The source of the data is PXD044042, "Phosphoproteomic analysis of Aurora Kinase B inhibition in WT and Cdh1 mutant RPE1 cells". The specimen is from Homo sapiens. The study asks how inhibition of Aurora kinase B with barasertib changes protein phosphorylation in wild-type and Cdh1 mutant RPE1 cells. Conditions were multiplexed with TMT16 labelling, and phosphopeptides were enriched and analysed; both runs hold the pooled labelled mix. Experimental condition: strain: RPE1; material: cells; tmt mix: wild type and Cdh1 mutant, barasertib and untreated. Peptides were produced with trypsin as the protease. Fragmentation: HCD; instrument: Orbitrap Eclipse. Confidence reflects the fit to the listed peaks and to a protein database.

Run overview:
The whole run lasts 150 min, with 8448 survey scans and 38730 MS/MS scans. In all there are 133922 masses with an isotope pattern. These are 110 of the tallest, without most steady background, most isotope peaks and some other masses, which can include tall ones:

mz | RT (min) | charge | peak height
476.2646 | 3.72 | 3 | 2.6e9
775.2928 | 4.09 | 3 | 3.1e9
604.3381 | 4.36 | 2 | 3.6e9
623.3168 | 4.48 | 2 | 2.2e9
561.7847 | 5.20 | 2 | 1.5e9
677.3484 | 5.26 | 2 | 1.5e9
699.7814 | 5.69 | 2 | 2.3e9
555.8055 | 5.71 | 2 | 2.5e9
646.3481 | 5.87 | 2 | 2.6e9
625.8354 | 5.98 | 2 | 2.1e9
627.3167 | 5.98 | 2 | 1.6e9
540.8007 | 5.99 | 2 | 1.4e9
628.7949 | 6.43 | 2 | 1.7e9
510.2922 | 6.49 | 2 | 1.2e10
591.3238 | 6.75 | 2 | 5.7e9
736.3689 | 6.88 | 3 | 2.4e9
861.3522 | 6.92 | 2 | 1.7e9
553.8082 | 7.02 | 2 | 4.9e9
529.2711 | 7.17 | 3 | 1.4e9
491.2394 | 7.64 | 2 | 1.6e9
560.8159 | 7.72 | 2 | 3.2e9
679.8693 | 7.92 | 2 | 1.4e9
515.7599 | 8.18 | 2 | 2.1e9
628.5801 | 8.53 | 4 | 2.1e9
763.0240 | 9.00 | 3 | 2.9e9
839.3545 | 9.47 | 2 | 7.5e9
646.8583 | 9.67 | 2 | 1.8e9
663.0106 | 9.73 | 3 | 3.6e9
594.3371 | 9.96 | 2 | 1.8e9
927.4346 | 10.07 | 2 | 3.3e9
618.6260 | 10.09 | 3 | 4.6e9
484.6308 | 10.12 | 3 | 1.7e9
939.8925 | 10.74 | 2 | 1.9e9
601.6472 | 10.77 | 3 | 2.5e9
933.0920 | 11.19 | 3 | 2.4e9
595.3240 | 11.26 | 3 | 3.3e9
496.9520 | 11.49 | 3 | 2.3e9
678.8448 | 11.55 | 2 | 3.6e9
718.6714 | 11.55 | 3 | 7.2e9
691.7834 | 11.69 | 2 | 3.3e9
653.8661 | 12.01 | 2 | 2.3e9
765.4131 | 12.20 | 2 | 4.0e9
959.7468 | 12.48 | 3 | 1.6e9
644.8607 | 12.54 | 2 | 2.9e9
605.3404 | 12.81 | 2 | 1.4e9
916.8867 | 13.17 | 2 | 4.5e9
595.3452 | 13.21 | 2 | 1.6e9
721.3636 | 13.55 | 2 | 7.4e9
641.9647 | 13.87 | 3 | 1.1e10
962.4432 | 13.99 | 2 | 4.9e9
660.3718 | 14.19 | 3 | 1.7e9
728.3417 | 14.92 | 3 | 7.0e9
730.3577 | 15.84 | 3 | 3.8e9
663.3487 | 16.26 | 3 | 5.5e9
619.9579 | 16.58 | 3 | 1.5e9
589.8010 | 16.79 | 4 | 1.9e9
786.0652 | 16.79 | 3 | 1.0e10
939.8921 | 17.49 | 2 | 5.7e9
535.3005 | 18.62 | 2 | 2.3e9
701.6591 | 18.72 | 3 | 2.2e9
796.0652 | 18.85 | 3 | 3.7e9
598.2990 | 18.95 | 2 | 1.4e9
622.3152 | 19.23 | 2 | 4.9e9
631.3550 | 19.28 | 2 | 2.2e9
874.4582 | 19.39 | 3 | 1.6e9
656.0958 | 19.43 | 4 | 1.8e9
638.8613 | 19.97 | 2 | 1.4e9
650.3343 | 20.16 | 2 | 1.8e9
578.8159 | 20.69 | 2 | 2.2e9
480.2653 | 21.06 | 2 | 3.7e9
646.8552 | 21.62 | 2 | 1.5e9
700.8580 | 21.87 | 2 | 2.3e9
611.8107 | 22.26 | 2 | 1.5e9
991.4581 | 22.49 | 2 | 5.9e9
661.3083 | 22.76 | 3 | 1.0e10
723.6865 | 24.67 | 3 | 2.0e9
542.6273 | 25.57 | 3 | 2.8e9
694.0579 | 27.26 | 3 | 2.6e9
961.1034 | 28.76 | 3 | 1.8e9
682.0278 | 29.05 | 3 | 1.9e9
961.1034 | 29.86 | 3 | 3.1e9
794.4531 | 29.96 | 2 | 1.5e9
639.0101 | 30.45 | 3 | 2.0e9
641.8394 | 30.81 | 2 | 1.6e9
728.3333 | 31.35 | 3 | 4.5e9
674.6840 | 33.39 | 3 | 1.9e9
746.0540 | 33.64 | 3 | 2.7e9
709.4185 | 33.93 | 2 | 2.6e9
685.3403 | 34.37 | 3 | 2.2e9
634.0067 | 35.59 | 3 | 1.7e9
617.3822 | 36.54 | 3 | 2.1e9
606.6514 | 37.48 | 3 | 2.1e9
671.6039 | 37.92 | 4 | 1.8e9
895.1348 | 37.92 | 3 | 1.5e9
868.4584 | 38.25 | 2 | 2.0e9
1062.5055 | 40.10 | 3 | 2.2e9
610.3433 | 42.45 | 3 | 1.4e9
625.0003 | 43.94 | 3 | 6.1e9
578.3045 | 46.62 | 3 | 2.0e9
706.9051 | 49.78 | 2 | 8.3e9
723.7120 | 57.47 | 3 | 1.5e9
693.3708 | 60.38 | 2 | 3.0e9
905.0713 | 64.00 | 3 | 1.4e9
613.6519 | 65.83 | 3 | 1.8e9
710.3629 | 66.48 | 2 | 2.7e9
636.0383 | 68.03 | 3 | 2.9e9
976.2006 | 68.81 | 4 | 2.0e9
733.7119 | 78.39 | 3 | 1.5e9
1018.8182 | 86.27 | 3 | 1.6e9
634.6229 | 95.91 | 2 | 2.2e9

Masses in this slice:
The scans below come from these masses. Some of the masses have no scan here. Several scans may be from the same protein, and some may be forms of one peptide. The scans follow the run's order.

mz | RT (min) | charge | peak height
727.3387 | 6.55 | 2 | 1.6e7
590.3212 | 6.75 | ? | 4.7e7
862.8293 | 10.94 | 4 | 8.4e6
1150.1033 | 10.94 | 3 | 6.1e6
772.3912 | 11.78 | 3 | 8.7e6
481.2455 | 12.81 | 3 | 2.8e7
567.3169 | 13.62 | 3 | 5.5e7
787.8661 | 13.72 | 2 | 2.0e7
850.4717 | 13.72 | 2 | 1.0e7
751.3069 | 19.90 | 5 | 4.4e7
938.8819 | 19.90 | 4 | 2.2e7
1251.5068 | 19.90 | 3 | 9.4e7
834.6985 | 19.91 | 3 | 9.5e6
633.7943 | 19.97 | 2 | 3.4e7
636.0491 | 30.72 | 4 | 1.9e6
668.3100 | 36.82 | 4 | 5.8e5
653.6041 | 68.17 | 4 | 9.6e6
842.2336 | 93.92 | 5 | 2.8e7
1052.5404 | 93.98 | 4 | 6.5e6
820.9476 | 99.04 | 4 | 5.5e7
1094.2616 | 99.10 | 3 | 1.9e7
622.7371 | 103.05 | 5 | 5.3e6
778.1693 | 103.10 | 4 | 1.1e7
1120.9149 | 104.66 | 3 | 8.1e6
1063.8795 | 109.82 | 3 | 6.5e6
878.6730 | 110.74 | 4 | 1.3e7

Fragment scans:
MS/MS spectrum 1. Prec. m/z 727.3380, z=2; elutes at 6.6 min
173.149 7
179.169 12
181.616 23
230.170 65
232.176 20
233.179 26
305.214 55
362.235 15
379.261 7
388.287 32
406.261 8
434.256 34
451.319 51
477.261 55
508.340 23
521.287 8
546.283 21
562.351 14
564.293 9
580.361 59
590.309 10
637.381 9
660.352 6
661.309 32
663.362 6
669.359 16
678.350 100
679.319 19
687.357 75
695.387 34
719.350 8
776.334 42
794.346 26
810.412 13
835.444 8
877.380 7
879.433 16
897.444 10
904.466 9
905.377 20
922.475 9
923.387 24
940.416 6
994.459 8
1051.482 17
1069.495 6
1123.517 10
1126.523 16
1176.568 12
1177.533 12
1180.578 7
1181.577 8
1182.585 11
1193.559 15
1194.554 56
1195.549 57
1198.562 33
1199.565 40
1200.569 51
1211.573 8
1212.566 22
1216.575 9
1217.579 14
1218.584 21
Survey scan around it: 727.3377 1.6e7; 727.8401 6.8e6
Sequence: (tmtpro)-GDS(ph)DDEK(tmtpro)
Assignment confidence: near certain, 99%
Source protein: Apoptotic chromatin condensation inducer in the nucleus (ACIN1, Q9UKV3)
Fragment ions: 305.214 cleaved tag; 362.235 b1; 451.319 y1; 477.261 b2; 546.283 b3-H3PO4; 562.351 y2-H2O; 580.361 y2; 661.309 b4-H3PO4; 678.350 parent-H3PO4^2+; 695.387 y3; 776.334 b5-H3PO4; 810.412 y4; 879.433 y5-H3PO4; 905.377 b6-H3PO4; 994.459 y6-H3PO4

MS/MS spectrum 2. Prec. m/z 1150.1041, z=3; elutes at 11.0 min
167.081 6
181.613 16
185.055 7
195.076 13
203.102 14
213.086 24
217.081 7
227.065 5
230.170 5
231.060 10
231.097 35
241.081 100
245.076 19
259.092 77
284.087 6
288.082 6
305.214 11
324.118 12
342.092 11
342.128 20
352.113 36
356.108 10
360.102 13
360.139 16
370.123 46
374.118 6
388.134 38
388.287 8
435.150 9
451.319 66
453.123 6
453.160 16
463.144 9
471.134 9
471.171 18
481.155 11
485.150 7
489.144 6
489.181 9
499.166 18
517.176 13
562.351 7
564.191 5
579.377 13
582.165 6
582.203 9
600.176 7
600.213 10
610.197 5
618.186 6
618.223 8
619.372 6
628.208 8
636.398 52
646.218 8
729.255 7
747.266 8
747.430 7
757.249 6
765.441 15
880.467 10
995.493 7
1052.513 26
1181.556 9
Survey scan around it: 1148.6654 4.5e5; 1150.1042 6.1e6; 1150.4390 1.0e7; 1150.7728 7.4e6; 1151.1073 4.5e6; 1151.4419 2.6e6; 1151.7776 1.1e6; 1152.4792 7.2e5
Sequence: TEEEEEEEEEEEEDDEEEEGDDEGQK(tmtpro)
Assignment confidence: near certain, 99%
Source protein: Apoptotic chromatin condensation inducer in the nucleus (ACIN1, Q9UKV3)
Fragment ions: 203.102 a2; 213.086 b2-H2O; 231.097 b2; 288.082 GDD internal; 305.214 cleaved tag; 342.092 EDD-H2O internal; 342.128 b3-H2O; 356.108 EED-H2O internal; 360.102 EDD internal; 360.139 b3; 370.123 EEE-H2O internal; 374.118 EED internal; 388.134 EEE internal; 451.319 y1; 471.171 b4-H2O; 489.144 EEDD internal; 489.181 b4; 517.176 EEEE internal; 562.351 y2-NH3; 579.377 y2; 600.213 b5-H2O; 618.223 b5; 619.372 y3-NH3; 636.398 y3; 729.255 b6-H2O; 747.266 b6; 747.430 y4-H2O; 765.441 y4; 880.467 y5; 995.493 y6; 1052.513 y7; 1181.556 y8

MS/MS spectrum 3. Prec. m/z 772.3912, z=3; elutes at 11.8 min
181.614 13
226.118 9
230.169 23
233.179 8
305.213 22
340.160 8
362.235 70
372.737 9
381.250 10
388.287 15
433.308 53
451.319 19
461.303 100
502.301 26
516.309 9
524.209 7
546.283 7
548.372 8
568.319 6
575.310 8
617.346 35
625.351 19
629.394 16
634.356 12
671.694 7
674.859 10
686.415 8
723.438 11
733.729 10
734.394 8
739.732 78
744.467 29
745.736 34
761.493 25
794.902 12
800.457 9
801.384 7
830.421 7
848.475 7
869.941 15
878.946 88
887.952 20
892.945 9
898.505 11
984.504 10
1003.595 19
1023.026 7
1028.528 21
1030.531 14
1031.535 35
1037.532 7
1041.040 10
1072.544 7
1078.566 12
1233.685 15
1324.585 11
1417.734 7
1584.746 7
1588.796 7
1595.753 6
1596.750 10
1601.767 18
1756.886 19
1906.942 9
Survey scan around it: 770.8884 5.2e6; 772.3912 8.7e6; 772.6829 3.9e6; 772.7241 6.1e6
Sequence: (tmtpro)-GVPAGNS(ph)DTEGGQPGRK(tmtpro)
Assignment confidence: near certain, 99%
Source protein: Apoptotic chromatin condensation inducer in the nucleus (ACIN1, Q9UKV3)
Fragment ions: 226.118 QP internal; 305.213 cleaved tag; 340.160 PAGN internal; 362.235 b1; 372.737 y4-NH3^2+; 381.250 y4^2+; 433.308 a2; 451.319 y1; 461.303 b2; 502.301 y7^2+; 617.346 y9^2+; 629.394 b4; 674.859 y10^2+; 686.415 b5; 739.732 parent-H3PO4^3+; 744.467 y4-NH3; 761.493 y4; 794.902 y13-H3PO4^2+; 800.457 b6; 830.421 y14-H3PO4^2+; 878.946 y15-H3PO4^2+; 984.504 b8-H3PO4; 1003.595 y7; 1233.685 y9; 1417.734 y11-H3PO4; 1588.796 y13-H3PO4; 1756.886 y15-H3PO4

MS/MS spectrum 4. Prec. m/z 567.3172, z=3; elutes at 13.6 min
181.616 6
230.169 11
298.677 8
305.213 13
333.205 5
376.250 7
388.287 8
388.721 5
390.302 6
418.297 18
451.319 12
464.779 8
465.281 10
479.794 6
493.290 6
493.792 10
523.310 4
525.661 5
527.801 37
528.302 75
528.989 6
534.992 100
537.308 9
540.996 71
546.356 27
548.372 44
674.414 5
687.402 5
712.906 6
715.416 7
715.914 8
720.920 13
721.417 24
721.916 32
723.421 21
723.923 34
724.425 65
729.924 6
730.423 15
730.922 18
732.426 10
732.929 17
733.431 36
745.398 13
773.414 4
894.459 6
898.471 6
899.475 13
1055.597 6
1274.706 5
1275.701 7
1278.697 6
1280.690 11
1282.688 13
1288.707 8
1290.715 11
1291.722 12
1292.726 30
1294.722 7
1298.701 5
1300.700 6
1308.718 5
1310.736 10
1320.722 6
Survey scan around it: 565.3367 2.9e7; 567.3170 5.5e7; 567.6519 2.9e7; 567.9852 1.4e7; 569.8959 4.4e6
Sequence: (tmtpro)-LQPERGS(ph)PK(tmtpro)
Assignment confidence: near certain, 99%
Source protein: Apoptotic chromatin condensation inducer in the nucleus (ACIN1, Q9UKV3)
Fragment ions: 305.213 cleaved tag; 390.302 a1; 418.297 b1; 451.319 y1; 464.779 b5^2+; 493.290 b6^2+; 527.801 b7-H3PO4^2+; 546.356 b2; 548.372 y2; 674.414 y4-H3PO4

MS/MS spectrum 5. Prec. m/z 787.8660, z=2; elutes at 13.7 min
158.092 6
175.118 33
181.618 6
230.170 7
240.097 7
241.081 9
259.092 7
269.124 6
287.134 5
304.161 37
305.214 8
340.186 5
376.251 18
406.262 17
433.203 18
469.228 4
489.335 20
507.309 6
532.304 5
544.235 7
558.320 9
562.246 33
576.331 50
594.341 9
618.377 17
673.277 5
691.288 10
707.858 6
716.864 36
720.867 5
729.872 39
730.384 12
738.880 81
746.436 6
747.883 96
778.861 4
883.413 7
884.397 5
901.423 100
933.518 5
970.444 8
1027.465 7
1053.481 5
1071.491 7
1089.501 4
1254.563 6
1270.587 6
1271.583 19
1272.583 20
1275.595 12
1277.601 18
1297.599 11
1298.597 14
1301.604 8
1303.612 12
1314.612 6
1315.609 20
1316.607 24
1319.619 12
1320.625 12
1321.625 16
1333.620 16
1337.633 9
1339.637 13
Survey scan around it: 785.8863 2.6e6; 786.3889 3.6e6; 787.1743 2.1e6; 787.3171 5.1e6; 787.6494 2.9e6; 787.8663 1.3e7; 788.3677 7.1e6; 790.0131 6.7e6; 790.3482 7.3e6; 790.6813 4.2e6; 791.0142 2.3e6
Sequence: (tmtpro)-TTS(ph)PLEEEER
Assignment confidence: near certain, 99%
Source protein: Apoptotic chromatin condensation inducer in the nucleus (ACIN1, Q9UKV3)
Fragment ions: 158.092 y1-NH3; 175.118 y1; 241.081 EE-H2O internal; 259.092 EE internal; 287.134 y2-NH3; 304.161 y2; 305.214 cleaved tag; 340.186 PLE internal; 406.262 b1; 433.203 y3; 469.228 PLEE internal; 507.309 b2; 544.235 y4-H2O; 562.246 y4; 576.331 b3-H3PO4; 673.277 y5-H2O; 691.288 y5; 738.880 parent-H3PO4^2+; 778.861 parent-H2O^2+; 883.413 y7-H2O; 884.397 y7-NH3; 901.423 y7; 970.444 y8-H3PO4; 1071.491 y9-H3PO4

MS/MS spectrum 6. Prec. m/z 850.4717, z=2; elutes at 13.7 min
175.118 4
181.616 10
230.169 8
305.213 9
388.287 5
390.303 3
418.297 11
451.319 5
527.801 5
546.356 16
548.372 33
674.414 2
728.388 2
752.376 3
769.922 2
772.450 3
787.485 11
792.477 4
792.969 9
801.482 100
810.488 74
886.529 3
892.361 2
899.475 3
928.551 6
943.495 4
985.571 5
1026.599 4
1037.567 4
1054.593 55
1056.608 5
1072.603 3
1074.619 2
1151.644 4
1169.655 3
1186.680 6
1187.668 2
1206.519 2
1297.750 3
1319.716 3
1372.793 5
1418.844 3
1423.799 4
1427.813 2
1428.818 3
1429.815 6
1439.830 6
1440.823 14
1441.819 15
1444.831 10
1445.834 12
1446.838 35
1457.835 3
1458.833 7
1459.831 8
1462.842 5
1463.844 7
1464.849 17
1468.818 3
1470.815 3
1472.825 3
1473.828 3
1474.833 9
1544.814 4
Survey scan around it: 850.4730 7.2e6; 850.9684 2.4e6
The same neutral mass as scan 4, in a different charge state and at about the same time. Recurring here: scan 4's b1, b2, y1 and y2.
Sequence: (tmtpro)-LQPERGS(ph)PK(tmtpro)
Assignment confidence: near certain, 99%
Source protein: Apoptotic chromatin condensation inducer in the nucleus (ACIN1, Q9UKV3)
Fragment ions: 305.213 cleaved tag; 390.303 a1; 418.297 b1; 451.319 y1; 527.801 b7-H3PO4^2+; 546.356 b2; 548.372 y2; 674.414 y4-H3PO4; 772.450 b4; 801.482 parent-H3PO4^2+; 928.551 b5; 985.571 b6; 1054.593 b7-H3PO4; 1056.608 y7-H3PO4; 1151.644 b8-H3PO4

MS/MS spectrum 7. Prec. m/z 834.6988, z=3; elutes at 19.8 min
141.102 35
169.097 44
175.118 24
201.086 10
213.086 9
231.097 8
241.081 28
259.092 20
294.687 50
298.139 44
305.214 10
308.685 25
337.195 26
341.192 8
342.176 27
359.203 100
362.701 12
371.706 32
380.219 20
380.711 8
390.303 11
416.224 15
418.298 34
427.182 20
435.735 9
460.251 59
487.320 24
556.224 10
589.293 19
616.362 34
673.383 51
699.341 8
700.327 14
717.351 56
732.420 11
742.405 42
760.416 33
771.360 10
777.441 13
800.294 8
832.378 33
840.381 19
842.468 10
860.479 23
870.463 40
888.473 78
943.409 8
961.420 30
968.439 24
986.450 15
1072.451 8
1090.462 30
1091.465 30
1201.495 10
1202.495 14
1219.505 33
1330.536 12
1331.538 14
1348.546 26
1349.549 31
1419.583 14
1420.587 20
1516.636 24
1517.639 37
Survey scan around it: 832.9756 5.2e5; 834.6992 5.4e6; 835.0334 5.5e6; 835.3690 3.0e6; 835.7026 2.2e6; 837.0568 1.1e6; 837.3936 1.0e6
Sequence: (tmtpro)-LS(ph)EGSQPAEEEEDQETPSR
Assignment confidence: near certain, 99%
Source protein: Apoptotic chromatin condensation inducer in the nucleus (ACIN1, Q9UKV3)
Fragment ions: 141.102 PA-CO internal; 169.097 PA internal; 175.118 y1; 201.086 AE internal; 213.086 ET-H2O internal; 231.097 ET internal; 241.081 EE-H2O internal; 259.092 EE internal; 298.139 PAE internal; 305.214 cleaved tag; 341.192 y3-H2O; 342.176 y3-NH3; 359.203 y3; 390.303 a1; 418.298 b1; 427.182 PAEE internal; 460.251 y4; 487.320 b2-H3PO4; 556.224 PAEEE internal; 589.293 y5; 616.362 b3-H3PO4; 673.383 b4-H3PO4; 699.341 y6-H2O; 700.327 y6-NH3; 717.351 y6; 760.416 b5-H3PO4; 771.360 b4; 832.378 y7; 840.381 b5-H2O; 888.473 b6-H3PO4; 943.409 y8-H2O; 961.420 y8; 968.439 b6-H2O; 986.450 b6; 1072.451 y9-H2O; 1090.462 y9; 1091.465 y9 isotope; 1201.495 y10-H2O; 1202.495 y10-H2O isotope; 1219.505 y10; 1330.536 y11-H2O; 1331.538 y11-H2O isotope; 1348.546 y11; 1349.549 y11 isotope; 1419.583 y12; 1420.587 y12 isotope; 1516.636 y13; 1517.639 y13 isotope

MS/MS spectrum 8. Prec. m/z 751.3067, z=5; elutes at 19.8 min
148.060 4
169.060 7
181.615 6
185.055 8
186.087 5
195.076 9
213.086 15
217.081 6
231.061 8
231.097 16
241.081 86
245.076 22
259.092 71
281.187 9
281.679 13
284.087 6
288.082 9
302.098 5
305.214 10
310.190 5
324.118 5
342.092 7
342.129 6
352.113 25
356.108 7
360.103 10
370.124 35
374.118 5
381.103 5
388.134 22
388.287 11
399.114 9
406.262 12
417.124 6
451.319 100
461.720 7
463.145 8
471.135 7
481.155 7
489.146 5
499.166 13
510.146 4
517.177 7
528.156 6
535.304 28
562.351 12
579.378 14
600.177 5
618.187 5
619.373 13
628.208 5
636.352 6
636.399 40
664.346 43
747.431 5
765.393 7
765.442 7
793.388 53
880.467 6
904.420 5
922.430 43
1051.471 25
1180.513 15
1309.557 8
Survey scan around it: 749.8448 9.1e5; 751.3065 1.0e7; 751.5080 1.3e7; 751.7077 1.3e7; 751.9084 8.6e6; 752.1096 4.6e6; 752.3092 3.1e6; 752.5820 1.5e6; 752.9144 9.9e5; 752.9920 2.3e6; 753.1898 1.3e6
Compared with scan 2, this peptide measures about 304.21 Da heavier. Shared peaks include that scan's y1, y2, y3, y4 and y5. Moved by the same mass: scan 2's b2 to 535.304, b3 to 664.346, b4 to 793.388, b5 to 922.430, b6 to 1051.471.
Sequence: (tmtpro)-TEEEEEEEEEEEEDDEEEEGDDEGQK(tmtpro)
Assignment confidence: near certain, 99%
Source protein: Apoptotic chromatin condensation inducer in the nucleus (ACIN1, Q9UKV3)
Fragment ions: 186.087 GQ internal; 217.081 ED-CO internal; 231.061 DD internal; 231.097 EE-CO internal; 241.081 EE-H2O internal; 245.076 ED internal; 259.092 EE internal; 281.679 y2-NH3^2+; 284.087 EGD-H2O internal; 288.082 GDD internal; 302.098 EGD internal; 305.214 cleaved tag; 310.190 y3-NH3^2+; 342.092 EDD-H2O internal; 356.108 EED-H2O internal; 360.103 EDD internal; 370.124 EEE-H2O internal; 374.118 EED internal; 388.134 EEE internal; 406.262 b1; 417.124 EGDD internal; 451.319 y1; 489.146 EEDD internal; 517.177 EEEE internal; 535.304 b2; 562.351 y2-NH3; 579.378 y2; 619.373 y3-NH3; 636.352 a3; 636.399 y3; 664.346 b3; 747.431 y4-H2O; 765.393 a4; 765.442 y4; 793.388 b4; 880.467 y5; 904.420 b5-H2O; 922.430 b5; 1051.471 b6; 1180.513 b7; 1309.557 b8

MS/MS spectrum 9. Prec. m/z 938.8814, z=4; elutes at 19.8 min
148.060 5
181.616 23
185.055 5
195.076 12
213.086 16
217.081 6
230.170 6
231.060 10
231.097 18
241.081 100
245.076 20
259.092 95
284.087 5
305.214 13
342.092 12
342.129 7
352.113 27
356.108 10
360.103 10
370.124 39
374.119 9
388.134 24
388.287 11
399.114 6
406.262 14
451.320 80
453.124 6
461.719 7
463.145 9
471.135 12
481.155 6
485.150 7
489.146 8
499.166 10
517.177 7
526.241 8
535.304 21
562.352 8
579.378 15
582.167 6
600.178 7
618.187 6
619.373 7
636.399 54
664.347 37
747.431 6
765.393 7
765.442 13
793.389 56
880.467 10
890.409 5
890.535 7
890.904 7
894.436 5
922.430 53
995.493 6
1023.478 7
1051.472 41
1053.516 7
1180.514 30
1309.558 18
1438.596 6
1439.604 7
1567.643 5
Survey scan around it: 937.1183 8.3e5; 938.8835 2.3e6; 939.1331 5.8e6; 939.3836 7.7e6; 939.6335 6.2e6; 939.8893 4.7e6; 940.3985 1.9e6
Same neutral mass as scan 8, in a different charge state and at about the same time. The peaks in common include that scan's b6, b7, b8, y1, y2, y3, y4 and y5.
Sequence: (tmtpro)-TEEEEEEEEEEEEDDEEEEGDDEGQK(tmtpro)
Assignment confidence: near certain, 99%
Source protein: Apoptotic chromatin condensation inducer in the nucleus (ACIN1, Q9UKV3)
Fragment ions: 217.081 ED-CO internal; 231.060 DD internal; 231.097 EE-CO internal; 241.081 EE-H2O internal; 245.076 ED internal; 259.092 EE internal; 305.214 cleaved tag; 342.092 EDD-H2O internal; 356.108 EED-H2O internal; 360.103 EDD internal; 370.124 EEE-H2O internal; 374.119 EED internal; 388.134 EEE internal; 406.262 b1; 451.320 y1; 489.146 EEDD internal; 517.177 EEEE internal; 535.304 b2; 562.352 y2-NH3; 579.378 y2; 619.373 y3-NH3; 636.399 y3; 664.347 b3; 747.431 y4-H2O; 765.393 a4; 765.442 y4; 793.389 b4; 880.467 y5; 894.436 a5; 922.430 b5; 995.493 y6; 1023.478 a6; 1051.472 b6; 1180.514 b7; 1309.558 b8; 1438.596 b9; 1439.604 b9 isotope; 1567.643 b10

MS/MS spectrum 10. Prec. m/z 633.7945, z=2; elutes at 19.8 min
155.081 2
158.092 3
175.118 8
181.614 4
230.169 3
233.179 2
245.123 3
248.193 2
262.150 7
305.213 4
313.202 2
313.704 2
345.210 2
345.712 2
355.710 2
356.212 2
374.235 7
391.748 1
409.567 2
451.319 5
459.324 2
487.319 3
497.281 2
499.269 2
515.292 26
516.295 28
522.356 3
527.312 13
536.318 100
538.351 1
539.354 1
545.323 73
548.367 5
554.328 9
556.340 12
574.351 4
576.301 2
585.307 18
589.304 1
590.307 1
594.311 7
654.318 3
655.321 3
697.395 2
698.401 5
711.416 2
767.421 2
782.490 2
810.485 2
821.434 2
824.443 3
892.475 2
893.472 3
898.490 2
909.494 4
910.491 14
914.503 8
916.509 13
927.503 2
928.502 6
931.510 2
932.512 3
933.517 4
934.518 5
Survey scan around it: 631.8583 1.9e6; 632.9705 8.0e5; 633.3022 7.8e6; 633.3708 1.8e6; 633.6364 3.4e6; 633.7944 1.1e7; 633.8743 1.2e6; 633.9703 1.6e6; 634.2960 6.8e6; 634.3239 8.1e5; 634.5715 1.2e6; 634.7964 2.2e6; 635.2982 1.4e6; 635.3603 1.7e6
Sequence: (tmtpro)-S(ph)LS(ph)PGVSR
Assignment confidence: near certain, 99%
Source protein: Apoptotic chromatin condensation inducer in the nucleus (ACIN1, Q9UKV3)
Fragment ions: 158.092 y1-NH3; 175.118 y1; 245.123 y2-NH3; 262.150 y2; 305.213 cleaved tag; 487.319 b2-H3PO4; 497.281 y5-H2O; 515.292 y5; 585.307 b2; 654.318 b3-H3PO4; 697.395 y7-H3PO4

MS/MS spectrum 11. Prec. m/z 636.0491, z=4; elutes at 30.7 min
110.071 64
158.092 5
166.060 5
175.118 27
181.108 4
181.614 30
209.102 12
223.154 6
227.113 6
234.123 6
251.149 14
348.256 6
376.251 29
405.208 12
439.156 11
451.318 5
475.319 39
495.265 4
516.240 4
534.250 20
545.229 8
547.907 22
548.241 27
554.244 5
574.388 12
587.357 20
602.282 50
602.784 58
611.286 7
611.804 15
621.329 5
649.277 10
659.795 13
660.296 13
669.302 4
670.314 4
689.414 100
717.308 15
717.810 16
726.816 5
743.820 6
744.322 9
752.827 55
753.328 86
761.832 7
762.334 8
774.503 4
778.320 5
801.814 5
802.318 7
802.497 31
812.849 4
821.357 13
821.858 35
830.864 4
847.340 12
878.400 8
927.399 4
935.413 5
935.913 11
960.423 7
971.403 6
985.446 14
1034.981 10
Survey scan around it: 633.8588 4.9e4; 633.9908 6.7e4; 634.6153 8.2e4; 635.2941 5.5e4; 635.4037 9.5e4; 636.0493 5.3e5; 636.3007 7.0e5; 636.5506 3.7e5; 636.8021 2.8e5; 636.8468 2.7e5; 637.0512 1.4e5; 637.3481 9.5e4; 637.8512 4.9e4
Sequence: (tmtpro)-AVVDLHADDSRIS(ph)EDETER
Assignment confidence: very likely, 90%
Other contenders: (tmtpro)-AVVDLHADDS(ph)RISEDETER [long shot, 10%]
Localization is not certain.
Source protein: Apoptotic chromatin condensation inducer in the nucleus (ACIN1, Q9UKV3)
Fragment ions for the leading candidate: 110.071 imm H; 158.092 y1-NH3; 175.118 y1; 181.108 HA-CO internal; 209.102 HA internal; 223.154 LH-CO internal; 251.149 LH internal; 348.256 a1; 376.251 b1; 405.208 y3; 439.156 HADD internal; 475.319 b2; 495.265 b11^3+; 516.240 y4-H2O; 534.250 y4; 574.388 b3; 602.282 y10-H3PO4^2+; 602.784 y10-H3PO4^2+ isotope; 649.277 y5; 659.795 y11-H3PO4^2+; 660.296 y11-H3PO4^2+ isotope; 689.414 b4; 717.308 y12-H3PO4^2+; 717.810 y12-H3PO4^2+ isotope; 752.827 y13-H3PO4^2+; 753.328 y13-H3PO4^2+ isotope; 774.503 a5; 778.320 y6; 801.814 y13^2+; 802.318 y13^2+ isotope; 802.497 b5; 821.357 y14-H3PO4^2+; 847.340 y7-H3PO4; 935.413 y16-H3PO4^2+; 935.913 y16-H3PO4^2+ isotope; 960.423 y8-H3PO4

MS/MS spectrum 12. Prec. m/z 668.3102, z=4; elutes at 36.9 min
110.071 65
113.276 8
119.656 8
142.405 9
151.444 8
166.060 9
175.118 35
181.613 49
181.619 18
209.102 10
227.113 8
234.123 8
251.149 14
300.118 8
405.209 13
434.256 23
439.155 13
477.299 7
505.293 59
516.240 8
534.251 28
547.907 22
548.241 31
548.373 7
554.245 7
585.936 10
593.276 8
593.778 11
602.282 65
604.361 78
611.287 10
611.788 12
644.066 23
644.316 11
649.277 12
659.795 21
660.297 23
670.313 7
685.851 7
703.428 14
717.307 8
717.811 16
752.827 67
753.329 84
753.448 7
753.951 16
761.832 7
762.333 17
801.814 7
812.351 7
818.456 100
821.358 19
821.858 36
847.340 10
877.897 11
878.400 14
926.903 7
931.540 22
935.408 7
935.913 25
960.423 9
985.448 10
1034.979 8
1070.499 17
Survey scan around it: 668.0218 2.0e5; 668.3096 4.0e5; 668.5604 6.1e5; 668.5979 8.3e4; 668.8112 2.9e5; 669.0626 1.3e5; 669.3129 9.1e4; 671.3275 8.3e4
Relative to scan 11, the neutral mass is about 129.04 Da heavier. Shared peaks include scan 11's y1, y3, y4, y5 and y13^2+. Moved by the same mass: scan 11's b1 to 505.293 (b2 here), b2 to 604.361 (b3 here), b3 to 703.428 (b4 here), b4 to 818.456 (b5 here), b5 to 931.540 (b6 here).
Sequence: (tmtpro)-EAVVDLHADDSRIS(ph)EDETER
Assignment confidence: likely, 80%
Other contenders: (tmtpro)-EAVVDLHADDS(ph)RISEDETER [long shot, 20%]
Localization is not certain.
Source protein: Apoptotic chromatin condensation inducer in the nucleus (ACIN1, Q9UKV3)
Fragment ions for the leading candidate: 110.071 imm H; 175.118 y1; 209.102 HA internal; 251.149 LH internal; 405.209 y3; 434.256 b1; 439.155 HADD internal; 477.299 a2; 505.293 b2; 516.240 y4-H2O; 534.251 y4; 602.282 y10-H3PO4^2+; 604.361 b3; 649.277 y5; 659.795 y11-H3PO4^2+; 660.297 y11-H3PO4^2+ isotope; 703.428 b4; 717.307 y12-H3PO4^2+; 752.827 y13-H3PO4^2+; 753.329 y13-H3PO4^2+ isotope; 801.814 y13^2+; 818.456 b5; 821.358 y14-H3PO4^2+; 821.858 y14-H3PO4^2+ isotope; 847.340 y7-H3PO4; 877.897 y15-H3PO4^2+; 878.400 y15-H3PO4^2+ isotope; 931.540 b6; 935.408 y16-H3PO4^2+; 960.423 y8-H3PO4

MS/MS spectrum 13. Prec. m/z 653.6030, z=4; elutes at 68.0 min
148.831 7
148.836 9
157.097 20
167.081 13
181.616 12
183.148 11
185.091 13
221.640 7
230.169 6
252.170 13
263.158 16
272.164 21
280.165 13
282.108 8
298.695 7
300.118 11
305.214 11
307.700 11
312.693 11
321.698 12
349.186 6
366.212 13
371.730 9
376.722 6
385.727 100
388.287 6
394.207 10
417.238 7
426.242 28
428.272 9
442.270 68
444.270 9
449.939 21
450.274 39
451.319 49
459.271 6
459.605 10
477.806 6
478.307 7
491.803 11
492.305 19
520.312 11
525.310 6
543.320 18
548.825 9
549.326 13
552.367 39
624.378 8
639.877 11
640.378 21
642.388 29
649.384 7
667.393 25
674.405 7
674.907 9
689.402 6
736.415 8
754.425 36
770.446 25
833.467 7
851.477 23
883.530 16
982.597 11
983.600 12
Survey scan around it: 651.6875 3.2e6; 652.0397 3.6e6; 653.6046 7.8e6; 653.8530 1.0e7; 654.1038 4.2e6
Sequence: (tmtpro)-HTVQLVGGLS(ph)PLSSPSDTK(tmtpro)
Assignment confidence: very likely, 90%
Other contenders: (tmtpro)-HTVQLVGGLSPLSS(ph)PSDTK(tmtpro) [long shot, 5%]
Localization is not certain.
Source protein: Apoptotic chromatin condensation inducer in the nucleus (ACIN1, Q9UKV3)
Fragment ions for the leading candidate: 157.097 VG internal; 167.081 SP-H2O internal; 185.091 SP internal; 221.640 b1^2+; 263.158 b2-H2O^2+; 272.164 b2^2+; 282.108 PSD-H2O internal; 300.118 PSD internal; 305.214 cleaved tag; 312.693 b3-H2O^2+; 321.698 b3^2+; 376.722 b4-H2O^2+; 385.727 b4^2+; 417.238 y5-H2O^2+; 426.242 y5^2+; 442.270 b1; 451.319 y1; 491.803 b6^2+; 520.312 b7^2+; 525.310 b2-H2O; 543.320 b2; 548.825 b8^2+; 552.367 y2; 624.378 b3-H2O; 639.877 b10-H3PO4^2+; 642.388 b3; 649.384 y3-H2O; 667.393 y3; 736.415 y4-H2O; 754.425 y4; 770.446 b4; 833.467 y5-H2O; 851.477 y5; 883.530 b5; 982.597 b6; 983.600 b6 isotope

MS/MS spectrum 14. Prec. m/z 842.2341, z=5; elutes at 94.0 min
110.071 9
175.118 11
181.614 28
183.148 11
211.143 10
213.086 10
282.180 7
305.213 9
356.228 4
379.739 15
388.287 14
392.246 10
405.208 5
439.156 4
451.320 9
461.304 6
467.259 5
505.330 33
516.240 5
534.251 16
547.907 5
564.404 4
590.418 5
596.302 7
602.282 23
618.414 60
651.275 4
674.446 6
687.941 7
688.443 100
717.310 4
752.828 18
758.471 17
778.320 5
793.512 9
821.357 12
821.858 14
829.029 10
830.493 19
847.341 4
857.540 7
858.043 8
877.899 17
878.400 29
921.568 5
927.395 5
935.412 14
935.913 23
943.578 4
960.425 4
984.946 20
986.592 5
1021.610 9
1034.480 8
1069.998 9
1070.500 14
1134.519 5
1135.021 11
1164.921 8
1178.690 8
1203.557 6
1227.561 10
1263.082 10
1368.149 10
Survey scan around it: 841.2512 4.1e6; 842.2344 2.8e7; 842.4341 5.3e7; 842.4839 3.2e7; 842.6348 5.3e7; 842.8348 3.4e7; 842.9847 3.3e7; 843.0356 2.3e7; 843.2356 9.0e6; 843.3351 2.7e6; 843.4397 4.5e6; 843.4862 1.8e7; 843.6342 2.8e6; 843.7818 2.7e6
Relative to scan 11, this peptide measures about 1665.97 Da heavier. The peaks in common include that scan's y1, y3, y4 and y6.
Sequence: (tmtpro)-SLIPDIK(tmtpro)PLAGQEAVVDLHADDSRIS(ph)EDETER
Assignment confidence: near certain, 98%
Source protein: Apoptotic chromatin condensation inducer in the nucleus (ACIN1, Q9UKV3)
Fragment ions: 110.071 imm H; 175.118 y1; 183.148 IP-CO internal; 211.143 IP internal; 213.086 PD internal; 282.180 PLA internal; 305.213 cleaved tag; 392.246 b1; 405.208 y3; 439.156 HADD internal; 467.259 PLAGQ internal; 505.330 b2; 516.240 y4-H2O; 534.251 y4; 590.418 a3; 596.302 PLAGQE internal; 602.282 y10-H3PO4^2+; 618.414 b3; 651.275 y10^2+; 688.443 b7^2+; 717.310 y12-H3PO4^2+; 752.828 y13-H3PO4^2+; 758.471 PDIK(tmtpro) internal; 778.320 y6; 793.512 b9^2+; 821.357 y14-H3PO4^2+; 821.858 y14-H3PO4^2+ isotope; 829.029 b10^2+; 830.493 b5; 847.341 y7-H3PO4; 857.540 b11^2+; 858.043 b11^2+ isotope; 877.899 y15-H3PO4^2+; 878.400 y15-H3PO4^2+ isotope; 921.568 b12^2+; 935.412 y16-H3PO4^2+; 935.913 y16-H3PO4^2+ isotope; 943.578 b6; 960.425 y8-H3PO4; 984.946 y17-H3PO4^2+; 1021.610 b14^2+; 1034.480 y18-H3PO4^2+; 1069.998 y19-H3PO4^2+; 1070.500 y19-H3PO4^2+ isotope; 1134.519 y20-H3PO4^2+; 1135.021 y20-H3PO4^2+ isotope; 1203.557 y10-H3PO4

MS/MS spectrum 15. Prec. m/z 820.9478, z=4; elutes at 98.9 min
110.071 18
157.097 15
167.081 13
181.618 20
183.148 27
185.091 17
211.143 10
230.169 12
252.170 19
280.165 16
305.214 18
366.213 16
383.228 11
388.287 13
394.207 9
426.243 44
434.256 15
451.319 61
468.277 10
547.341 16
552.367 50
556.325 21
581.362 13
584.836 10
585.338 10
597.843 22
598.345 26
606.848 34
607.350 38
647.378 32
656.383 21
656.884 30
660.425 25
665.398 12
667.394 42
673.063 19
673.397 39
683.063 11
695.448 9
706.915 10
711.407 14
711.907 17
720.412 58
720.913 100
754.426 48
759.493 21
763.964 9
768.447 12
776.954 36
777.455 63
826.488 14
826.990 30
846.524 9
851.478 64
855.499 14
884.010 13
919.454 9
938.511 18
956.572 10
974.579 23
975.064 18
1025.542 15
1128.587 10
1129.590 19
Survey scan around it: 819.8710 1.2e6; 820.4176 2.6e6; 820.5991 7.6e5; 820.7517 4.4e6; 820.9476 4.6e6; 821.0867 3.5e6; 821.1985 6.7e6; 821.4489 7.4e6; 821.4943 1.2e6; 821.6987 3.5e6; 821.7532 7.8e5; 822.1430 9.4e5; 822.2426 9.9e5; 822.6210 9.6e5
Relative to scan 13, this peptide measures about 669.38 Da heavier. The peaks in common include that scan's y1, y2, y3, y4, y5 and y5^2+. Shifted by that mass, divided by the ion's charge: scan 13's b1^2+ to 556.325 (b7^2+ here), b2^2+ to 606.848 (b8^2+ here), b3^2+ to 656.383 (b9^2+ here), b4^2+ to 720.412 (b10^2+ here), b6^2+ to 826.488 (b12^2+ here).
Sequence: (tmtpro)-ELLVSQHTVQLVGGLS(ph)PLSSPSDTK(tmtpro)
Assignment confidence: near certain, 98%
Source protein: Apoptotic chromatin condensation inducer in the nucleus (ACIN1, Q9UKV3)
Fragment ions: 110.071 imm H; 157.097 VG internal; 167.081 SP-H2O internal; 183.148 PL-CO internal; 185.091 SP internal; 211.143 PL internal; 305.214 cleaved tag; 426.243 y5^2+; 434.256 b1; 451.319 y1; 547.341 b2; 552.367 y2; 556.325 b7^2+; 597.843 b8-H2O^2+; 598.345 b8-H2O^2+ isotope; 606.848 b8^2+; 607.350 b8^2+ isotope; 647.378 b9-H2O^2+; 656.383 b9^2+; 656.884 b9^2+ isotope; 660.425 b3; 667.394 y3; 711.407 b10-H2O^2+; 711.907 b10-H2O^2+ isotope; 720.412 b10^2+; 720.913 b10^2+ isotope; 754.426 y4; 759.493 b4; 768.447 b11-NH3^2+; 776.954 b11^2+; 777.455 b11^2+ isotope; 826.488 b12^2+; 846.524 b5; 851.478 y5; 938.511 y6; 956.572 b6-H2O; 974.579 b6; 1025.542 y7

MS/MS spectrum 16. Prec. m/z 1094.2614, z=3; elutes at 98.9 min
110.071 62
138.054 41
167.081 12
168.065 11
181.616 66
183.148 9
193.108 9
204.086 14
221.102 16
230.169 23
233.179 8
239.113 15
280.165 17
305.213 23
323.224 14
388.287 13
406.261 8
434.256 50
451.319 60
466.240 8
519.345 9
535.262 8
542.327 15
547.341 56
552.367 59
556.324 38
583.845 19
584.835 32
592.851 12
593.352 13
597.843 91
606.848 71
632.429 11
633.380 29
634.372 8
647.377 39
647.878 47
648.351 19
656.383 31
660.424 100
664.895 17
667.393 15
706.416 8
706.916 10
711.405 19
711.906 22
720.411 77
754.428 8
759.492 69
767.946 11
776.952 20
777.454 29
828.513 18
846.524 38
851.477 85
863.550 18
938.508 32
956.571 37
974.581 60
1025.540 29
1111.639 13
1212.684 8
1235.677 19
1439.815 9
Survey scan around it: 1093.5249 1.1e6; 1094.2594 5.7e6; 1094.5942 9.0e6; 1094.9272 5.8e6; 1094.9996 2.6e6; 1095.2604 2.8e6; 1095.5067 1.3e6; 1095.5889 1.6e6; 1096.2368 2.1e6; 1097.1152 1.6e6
The same neutral mass as scan 15, in a different charge state and at about the same time. Shared peaks include that scan's b11^2+, y1, y2, y3, y4, y5, y6 and y7.
Sequence: (tmtpro)-ELLVSQHTVQLVGGLS(ph)PLSSPSDTK(tmtpro)
Assignment confidence: near certain, 99%
Source protein: Apoptotic chromatin condensation inducer in the nucleus (ACIN1, Q9UKV3)
Fragment ions: 110.071 imm H; 221.102 HT-H2O internal; 239.113 HT internal; 305.213 cleaved tag; 406.261 a1; 434.256 b1; 451.319 y1; 466.240 QHTV internal; 519.345 a2; 547.341 b2; 552.367 y2; 556.324 b7^2+; 597.843 b8-H2O^2+; 606.848 b8^2+; 632.429 a3; 647.377 b9-H2O^2+; 647.878 b9-H2O^2+ isotope; 656.383 b9^2+; 660.424 b3; 667.393 y3; 711.405 b10-H2O^2+; 711.906 b10-H2O^2+ isotope; 720.411 b10^2+; 754.428 y4; 759.492 b4; 767.946 b11-H2O^2+; 776.952 b11^2+; 777.454 b11^2+ isotope; 828.513 b5-H2O; 846.524 b5; 851.477 y5; 938.508 y6; 956.571 b6-H2O; 974.581 b6; 1025.540 y7; 1111.639 b7; 1212.684 b8; 1235.677 y9; 1439.815 b10

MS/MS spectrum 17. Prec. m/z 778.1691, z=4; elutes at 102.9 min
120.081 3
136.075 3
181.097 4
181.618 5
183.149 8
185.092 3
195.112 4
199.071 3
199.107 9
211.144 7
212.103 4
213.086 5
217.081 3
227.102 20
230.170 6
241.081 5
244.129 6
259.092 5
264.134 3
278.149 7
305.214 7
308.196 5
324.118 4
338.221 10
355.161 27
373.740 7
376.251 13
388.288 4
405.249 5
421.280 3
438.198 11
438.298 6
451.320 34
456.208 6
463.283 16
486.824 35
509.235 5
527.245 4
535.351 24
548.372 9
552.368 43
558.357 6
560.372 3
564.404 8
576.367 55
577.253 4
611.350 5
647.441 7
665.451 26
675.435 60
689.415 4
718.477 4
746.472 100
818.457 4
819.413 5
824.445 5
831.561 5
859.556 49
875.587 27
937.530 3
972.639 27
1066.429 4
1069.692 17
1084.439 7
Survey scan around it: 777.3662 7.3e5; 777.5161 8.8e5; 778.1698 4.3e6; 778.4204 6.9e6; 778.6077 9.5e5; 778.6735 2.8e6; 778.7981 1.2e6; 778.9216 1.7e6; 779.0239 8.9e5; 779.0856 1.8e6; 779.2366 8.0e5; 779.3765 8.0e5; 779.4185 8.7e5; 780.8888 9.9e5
Sequence: (tmtpro)-ASLVALPEQTASEEET(ph)PPPLLTK(tmtpro)
Assignment confidence: toss-up, 45%
Other contenders: (tmtpro)-ASLVALPEQTAS(ph)EEETPPPLLTK(tmtpro) [long shot, 35%]; (tmtpro)-ASLVALPEQT(ph)ASEEETPPPLLTK(tmtpro) [long shot, 20%]
Localization is not certain.
Source protein: Apoptotic chromatin condensation inducer in the nucleus (ACIN1, Q9UKV3)
Fragment ions for the leading candidate: 183.149 LP-CO internal; 195.112 PP internal; 199.071 SE-H2O internal; 199.107 PE-CO internal; 211.144 LP internal; 217.081 SE internal; 227.102 PE internal; 241.081 EE-H2O internal; 259.092 EE internal; 305.214 cleaved tag; 308.196 PPL internal; 355.161 PEQ internal; 376.251 b1; 405.249 PPPL internal; 421.280 PPLL internal; 438.298 y5^2+; 451.320 y1; 456.208 PEQT internal; 463.283 b2; 486.824 y6^2+; 527.245 PEQTA internal; 535.351 y7^2+; 548.372 a3; 552.368 y2; 558.357 b3-H2O; 576.367 b3; 647.441 y3-H2O; 665.451 y3; 675.435 b4; 718.477 a5; 746.472 b5; 819.413 y11^2+; 831.561 a6; 859.556 b6; 875.587 y5; 972.639 y6; 1069.692 y7

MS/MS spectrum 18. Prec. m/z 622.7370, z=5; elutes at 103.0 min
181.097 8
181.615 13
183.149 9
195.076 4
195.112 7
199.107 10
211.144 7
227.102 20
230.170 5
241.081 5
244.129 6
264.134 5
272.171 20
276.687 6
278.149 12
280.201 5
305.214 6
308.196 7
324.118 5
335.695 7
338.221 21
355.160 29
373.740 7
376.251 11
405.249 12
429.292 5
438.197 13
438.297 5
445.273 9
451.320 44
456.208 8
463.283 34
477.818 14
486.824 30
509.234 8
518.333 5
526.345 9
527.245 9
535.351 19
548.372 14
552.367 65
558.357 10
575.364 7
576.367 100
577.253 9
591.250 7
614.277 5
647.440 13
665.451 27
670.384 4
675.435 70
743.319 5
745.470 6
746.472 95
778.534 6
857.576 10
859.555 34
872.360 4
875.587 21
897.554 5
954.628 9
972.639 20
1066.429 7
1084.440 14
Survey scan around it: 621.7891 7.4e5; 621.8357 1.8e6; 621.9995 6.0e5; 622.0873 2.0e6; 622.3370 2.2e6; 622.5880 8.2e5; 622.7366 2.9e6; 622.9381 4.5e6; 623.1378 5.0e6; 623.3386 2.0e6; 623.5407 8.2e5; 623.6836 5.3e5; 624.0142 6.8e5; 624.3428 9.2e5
Sequence: (tmtpro)-ASLVALPEQTASEEET(ph)PPPLLTK(tmtpro)
Assignment confidence: toss-up, 55%
Other contenders: (tmtpro)-ASLVALPEQTAS(ph)EEETPPPLLTK(tmtpro) [long shot, 25%]; (tmtpro)-ASLVALPEQT(ph)ASEEETPPPLLTK(tmtpro) [long shot, 20%]
Localization is not certain.
Source protein: Apoptotic chromatin condensation inducer in the nucleus (ACIN1, Q9UKV3)
Fragment ions for the leading candidate: 183.149 LP-CO internal; 195.112 PP internal; 199.107 PE-CO internal; 211.144 LP internal; 227.102 PE internal; 276.687 y2^2+; 305.214 cleaved tag; 308.196 PPL internal; 355.160 PEQ internal; 376.251 b1; 405.249 PPPL internal; 429.292 y5-H2O^2+; 438.297 y5^2+; 445.273 b2-H2O; 451.320 y1; 456.208 PEQT internal; 463.283 b2; 477.818 y6-H2O^2+; 486.824 y6^2+; 518.333 PPPLL internal; 526.345 y7-H2O^2+; 527.245 PEQTA internal; 535.351 y7^2+; 548.372 a3; 552.367 y2; 558.357 b3-H2O; 576.367 b3; 614.277 PEQTAS internal; 647.440 y3-H2O; 665.451 y3; 675.435 b4; 746.472 b5; 778.534 y4; 857.576 y5-H2O; 859.555 b6; 875.587 y5; 954.628 y6-H2O; 972.639 y6

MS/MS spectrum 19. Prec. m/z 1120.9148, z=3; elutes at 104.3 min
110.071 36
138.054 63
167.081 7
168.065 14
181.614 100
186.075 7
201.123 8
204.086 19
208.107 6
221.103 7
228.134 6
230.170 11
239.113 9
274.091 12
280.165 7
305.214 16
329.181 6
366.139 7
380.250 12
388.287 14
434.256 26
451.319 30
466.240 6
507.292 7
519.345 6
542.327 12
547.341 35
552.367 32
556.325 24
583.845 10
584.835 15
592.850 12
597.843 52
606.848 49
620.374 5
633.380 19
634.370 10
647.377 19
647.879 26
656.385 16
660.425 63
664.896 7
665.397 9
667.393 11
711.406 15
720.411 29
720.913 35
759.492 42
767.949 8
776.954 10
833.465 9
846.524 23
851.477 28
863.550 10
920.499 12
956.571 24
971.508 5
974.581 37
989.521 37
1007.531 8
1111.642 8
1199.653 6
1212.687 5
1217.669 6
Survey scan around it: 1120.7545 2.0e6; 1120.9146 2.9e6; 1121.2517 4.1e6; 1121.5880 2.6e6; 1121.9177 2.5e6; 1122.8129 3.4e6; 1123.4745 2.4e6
Relative to scan 16, this peptide measures about 79.96 Da heavier. Recurring here: that scan's b8^2+, b9^2+, b10^2+, b11^2+, y1, y2, y3 and y5.
Sequence: (tmtpro)-ELLVSQHTVQLVGGLS(ph)PLSS(ph)PSDTK(tmtpro)
Assignment confidence: very likely, 90%
Other contenders: (tmtpro)-ELLVSQHTVQLVGGLS(ph)PLS(ph)SPSDTK(tmtpro) [long shot, 5%]
Localization is not certain.
Source protein: Apoptotic chromatin condensation inducer in the nucleus (ACIN1, Q9UKV3)
Fragment ions for the leading candidate: 110.071 imm H; 201.123 TV internal; 221.103 HT-H2O internal; 228.134 VQ internal; 239.113 HT internal; 305.214 cleaved tag; 329.181 TVQ internal; 434.256 b1; 451.319 y1; 466.240 QHTV internal; 519.345 a2; 547.341 b2; 552.367 y2; 556.325 b7^2+; 597.843 b8-H2O^2+; 606.848 b8^2+; 647.377 b9-H2O^2+; 647.879 b9-H2O^2+ isotope; 656.385 b9^2+; 660.425 b3; 667.393 y3; 711.406 b10-H2O^2+; 720.411 b10^2+; 720.913 b10^2+ isotope; 759.492 b4; 767.949 b11-H2O^2+; 776.954 b11^2+; 833.465 y5-H2O; 846.524 b5; 851.477 y5; 920.499 y6-H3PO4; 956.571 b6-H2O; 974.581 b6; 1007.531 y7-H3PO4; 1111.642 b7; 1212.687 b8; 1217.669 y9-H3PO4

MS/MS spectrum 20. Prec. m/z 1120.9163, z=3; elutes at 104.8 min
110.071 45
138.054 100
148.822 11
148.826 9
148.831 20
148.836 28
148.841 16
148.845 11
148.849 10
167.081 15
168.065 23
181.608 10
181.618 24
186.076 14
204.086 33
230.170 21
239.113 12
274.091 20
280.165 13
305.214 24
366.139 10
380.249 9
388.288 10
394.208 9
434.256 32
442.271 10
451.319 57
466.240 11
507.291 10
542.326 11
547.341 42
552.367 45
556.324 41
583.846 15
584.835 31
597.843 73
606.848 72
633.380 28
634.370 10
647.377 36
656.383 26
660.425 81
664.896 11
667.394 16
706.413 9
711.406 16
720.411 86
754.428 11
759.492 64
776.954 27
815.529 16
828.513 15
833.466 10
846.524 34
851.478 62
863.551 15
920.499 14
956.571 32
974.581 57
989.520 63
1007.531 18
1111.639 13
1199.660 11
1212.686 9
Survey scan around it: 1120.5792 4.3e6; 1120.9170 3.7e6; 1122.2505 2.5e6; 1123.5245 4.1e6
Same precursor as scan 19 and at about the same time. The peaks in common include scan 19's b8^2+, b9^2+, b10^2+, b11^2+, y1, y2, y3 and y5.
Sequence: (tmtpro)-ELLVSQHTVQLVGGLS(ph)PLSS(ph)PSDTK(tmtpro)
Assignment confidence: very likely, 95%
Source protein: Apoptotic chromatin condensation inducer in the nucleus (ACIN1, Q9UKV3)
Fragment ions: 110.071 imm H; 239.113 HT internal; 305.214 cleaved tag; 434.256 b1; 451.319 y1; 466.240 QHTV internal; 547.341 b2; 552.367 y2; 556.324 b7^2+; 597.843 b8-H2O^2+; 606.848 b8^2+; 647.377 b9-H2O^2+; 656.383 b9^2+; 660.425 b3; 667.394 y3; 711.406 b10-H2O^2+; 720.411 b10^2+; 754.428 y4; 759.492 b4; 776.954 b11^2+; 828.513 b5-H2O; 833.466 y5-H2O; 846.524 b5; 851.478 y5; 920.499 y6-H3PO4; 956.571 b6-H2O; 974.581 b6; 1007.531 y7-H3PO4; 1111.639 b7; 1212.686 b8

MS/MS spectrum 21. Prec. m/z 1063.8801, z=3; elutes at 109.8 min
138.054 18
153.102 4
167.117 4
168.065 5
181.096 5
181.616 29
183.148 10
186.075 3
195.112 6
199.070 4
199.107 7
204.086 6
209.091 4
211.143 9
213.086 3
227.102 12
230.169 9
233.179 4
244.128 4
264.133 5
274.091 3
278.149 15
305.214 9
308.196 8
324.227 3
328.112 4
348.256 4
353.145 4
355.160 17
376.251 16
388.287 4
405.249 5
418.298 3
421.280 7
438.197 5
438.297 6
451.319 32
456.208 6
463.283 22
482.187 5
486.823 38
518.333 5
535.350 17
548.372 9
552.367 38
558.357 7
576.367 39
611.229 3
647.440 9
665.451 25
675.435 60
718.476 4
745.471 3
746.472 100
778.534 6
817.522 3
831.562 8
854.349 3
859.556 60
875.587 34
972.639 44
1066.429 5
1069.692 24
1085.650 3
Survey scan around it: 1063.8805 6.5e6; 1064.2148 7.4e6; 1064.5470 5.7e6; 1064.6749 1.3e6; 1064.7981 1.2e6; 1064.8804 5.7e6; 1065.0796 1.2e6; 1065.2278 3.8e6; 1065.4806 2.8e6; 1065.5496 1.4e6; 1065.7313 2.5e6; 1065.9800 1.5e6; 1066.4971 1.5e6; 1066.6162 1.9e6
Sequence: (tmtpro)-ASLVALPEQT(ph)ASEEET(ph)PPPLLTK(tmtpro)
Assignment confidence: toss-up, 45%
Other contenders: (tmtpro)-ASLVALPEQTAS(ph)EEET(ph)PPPLLTK(tmtpro) [toss-up, 45%]; (tmtpro)-ASLVALPEQT(ph)AS(ph)EEETPPPLLTK(tmtpro) [long shot, 10%]
Localization is not certain.
Source protein: Apoptotic chromatin condensation inducer in the nucleus (ACIN1, Q9UKV3)
Fragment ions for the leading candidate: 167.117 PP-CO internal; 183.148 LP-CO internal; 195.112 PP internal; 199.107 PE-CO internal; 209.091 PE-H2O internal; 211.143 LP internal; 227.102 PE internal; 305.214 cleaved tag; 308.196 PPL internal; 324.227 y3-H2O^2+; 348.256 a1; 355.160 PEQ internal; 376.251 b1; 405.249 PPPL internal; 421.280 PPLL internal; 438.297 y5^2+; 451.319 y1; 463.283 b2; 486.823 y6^2+; 518.333 PPPLL internal; 535.350 y7^2+; 548.372 a3; 552.367 y2; 558.357 b3-H2O; 576.367 b3; 647.440 y3-H2O; 665.451 y3; 675.435 b4; 718.476 a5; 746.472 b5; 778.534 y4; 831.562 a6; 859.556 b6; 875.587 y5; 972.639 y6; 1069.692 y7; 1085.650 b8

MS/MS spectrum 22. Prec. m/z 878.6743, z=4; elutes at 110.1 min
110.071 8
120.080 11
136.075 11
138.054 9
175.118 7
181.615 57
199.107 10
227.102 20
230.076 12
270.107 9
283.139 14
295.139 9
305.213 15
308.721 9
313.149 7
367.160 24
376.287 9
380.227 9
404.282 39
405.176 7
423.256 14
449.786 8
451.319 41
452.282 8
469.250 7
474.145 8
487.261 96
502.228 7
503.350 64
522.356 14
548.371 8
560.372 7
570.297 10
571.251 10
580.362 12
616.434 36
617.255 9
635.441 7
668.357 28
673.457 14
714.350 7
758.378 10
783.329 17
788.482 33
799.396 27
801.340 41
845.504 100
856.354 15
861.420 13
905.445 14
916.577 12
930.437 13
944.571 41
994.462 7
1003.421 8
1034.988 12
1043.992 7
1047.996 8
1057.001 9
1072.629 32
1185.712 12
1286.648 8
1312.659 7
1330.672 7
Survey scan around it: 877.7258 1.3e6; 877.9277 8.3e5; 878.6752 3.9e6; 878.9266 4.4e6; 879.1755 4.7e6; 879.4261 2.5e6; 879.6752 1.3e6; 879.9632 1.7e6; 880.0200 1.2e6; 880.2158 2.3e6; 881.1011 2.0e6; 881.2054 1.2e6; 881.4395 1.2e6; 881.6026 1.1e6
Sequence: (tmtpro)-VVLGDGVQLPPGDYSTT(ph)PGGTLFSTT(ph)PGGTR
Assignment confidence: toss-up, 50%
Other contenders: (tmtpro)-VVLGDGVQLPPGDYS(ph)TTPGGTLFSTT(ph)PGGTR [long shot, 15%]; (tmtpro)-VVLGDGVQLPPGDY(ph)STTPGGTLFSTT(ph)PGGTR [long shot, 10%]; (tmtpro)-VVLGDGVQLPPGDYST(ph)TPGGTLFSTT(ph)PGGTR [long shot, 10%]
Localization is not certain.
Source protein: Eukaryotic translation initiation factor 4E-binding protein 1 (EIF4EBP1, Q13541)
Fragment ions for the leading candidate: 120.080 imm F; 136.075 imm Y; 175.118 y1; 230.076 GDG internal; 270.107 PGD internal; 305.213 cleaved tag; 313.149 PGGT internal; 367.160 PPGD internal; 376.287 a1; 404.282 b1; 469.250 y5-H2O; 487.261 y5; 503.350 b2; 570.297 y6-H3PO4; 616.434 b3; 617.255 PPGDYS internal; 673.457 b4; 758.378 y8-H3PO4; 788.482 b5; 845.504 b6; 856.354 y8; 905.445 y9-H3PO4; 916.577 a7; 944.571 b7; 1003.421 y9; 1072.629 b8; 1185.712 b9; 1330.672 y14-H3PO4

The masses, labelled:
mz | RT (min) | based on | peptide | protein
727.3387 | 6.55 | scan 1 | (tmtpro)-GDS(ph)DDEK(tmtpro) | ACIN1
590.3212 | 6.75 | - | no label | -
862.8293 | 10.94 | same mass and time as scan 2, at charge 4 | TEEEEEEEEEEEEDDEEEEGDDEGQK(tmtpro) | ACIN1
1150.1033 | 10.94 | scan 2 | TEEEEEEEEEEEEDDEEEEGDDEGQK(tmtpro) | ACIN1
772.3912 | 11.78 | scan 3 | (tmtpro)-GVPAGNS(ph)DTEGGQPGRK(tmtpro) | ACIN1
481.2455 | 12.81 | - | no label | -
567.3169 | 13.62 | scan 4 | (tmtpro)-LQPERGS(ph)PK(tmtpro) | ACIN1
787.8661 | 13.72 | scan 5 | (tmtpro)-TTS(ph)PLEEEER | ACIN1
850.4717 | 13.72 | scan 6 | (tmtpro)-LQPERGS(ph)PK(tmtpro) | ACIN1
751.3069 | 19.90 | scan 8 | (tmtpro)-TEEEEEEEEEEEEDDEEEEGDDEGQK(tmtpro) | ACIN1
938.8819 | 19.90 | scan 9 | (tmtpro)-TEEEEEEEEEEEEDDEEEEGDDEGQK(tmtpro) | ACIN1
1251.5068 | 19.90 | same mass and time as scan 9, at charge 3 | (tmtpro)-TEEEEEEEEEEEEDDEEEEGDDEGQK(tmtpro) | ACIN1
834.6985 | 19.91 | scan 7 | (tmtpro)-LS(ph)EGSQPAEEEEDQETPSR | ACIN1
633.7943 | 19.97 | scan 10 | (tmtpro)-S(ph)LS(ph)PGVSR | ACIN1
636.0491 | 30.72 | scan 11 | (tmtpro)-AVVDLHADDSRIS(ph)EDETER (site uncertain) | ACIN1
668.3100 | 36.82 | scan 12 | (tmtpro)-EAVVDLHADDSRIS(ph)EDETER (site uncertain) | ACIN1
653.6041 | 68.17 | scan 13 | (tmtpro)-HTVQLVGGLS(ph)PLSSPSDTK(tmtpro) (site uncertain) | ACIN1
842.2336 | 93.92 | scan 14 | (tmtpro)-SLIPDIK(tmtpro)PLAGQEAVVDLHADDSRIS(ph)EDETER | ACIN1
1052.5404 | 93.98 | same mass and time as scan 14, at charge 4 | (tmtpro)-SLIPDIK(tmtpro)PLAGQEAVVDLHADDSRIS(ph)EDETER | ACIN1
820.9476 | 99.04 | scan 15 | (tmtpro)-ELLVSQHTVQLVGGLS(ph)PLSSPSDTK(tmtpro) | ACIN1
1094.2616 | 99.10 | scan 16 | (tmtpro)-ELLVSQHTVQLVGGLS(ph)PLSSPSDTK(tmtpro) | ACIN1
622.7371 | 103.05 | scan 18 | (tmtpro)-ASLVALPEQTASEEET(ph)PPPLLTK(tmtpro) (site uncertain) | ACIN1
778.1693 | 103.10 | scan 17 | (tmtpro)-ASLVALPEQTASEEET(ph)PPPLLTK(tmtpro) (site uncertain) | ACIN1
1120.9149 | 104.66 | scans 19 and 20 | (tmtpro)-ELLVSQHTVQLVGGLS(ph)PLSS(ph)PSDTK(tmtpro) | ACIN1
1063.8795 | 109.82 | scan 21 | (tmtpro)-ASLVALPEQT(ph)ASEEET(ph)PPPLLTK(tmtpro) (site uncertain) | ACIN1
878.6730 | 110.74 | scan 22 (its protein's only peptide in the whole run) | (tmtpro)-VVLGDGVQLPPGDYSTT(ph)PGGTLFSTT(ph)PGGTR (site uncertain) | EIF4EBP1 (rests on one peptide)

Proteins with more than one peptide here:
- Scans 1, 2, 3, 4, 5, 6, 7, 8, 9, 10, 11, 12, 13, 14, 15, 16, 17, 18, 19, 20 and 21: 13 peptides of Apoptotic chromatin condensation inducer in the nucleus (ACIN1, Q9UKV3). These scans cover residues 214-220, 239-257, 269-294, 363-372, 399-421, 463-487, 655-662, 723-731, 832-848 and 873-904 of its 1341 residues.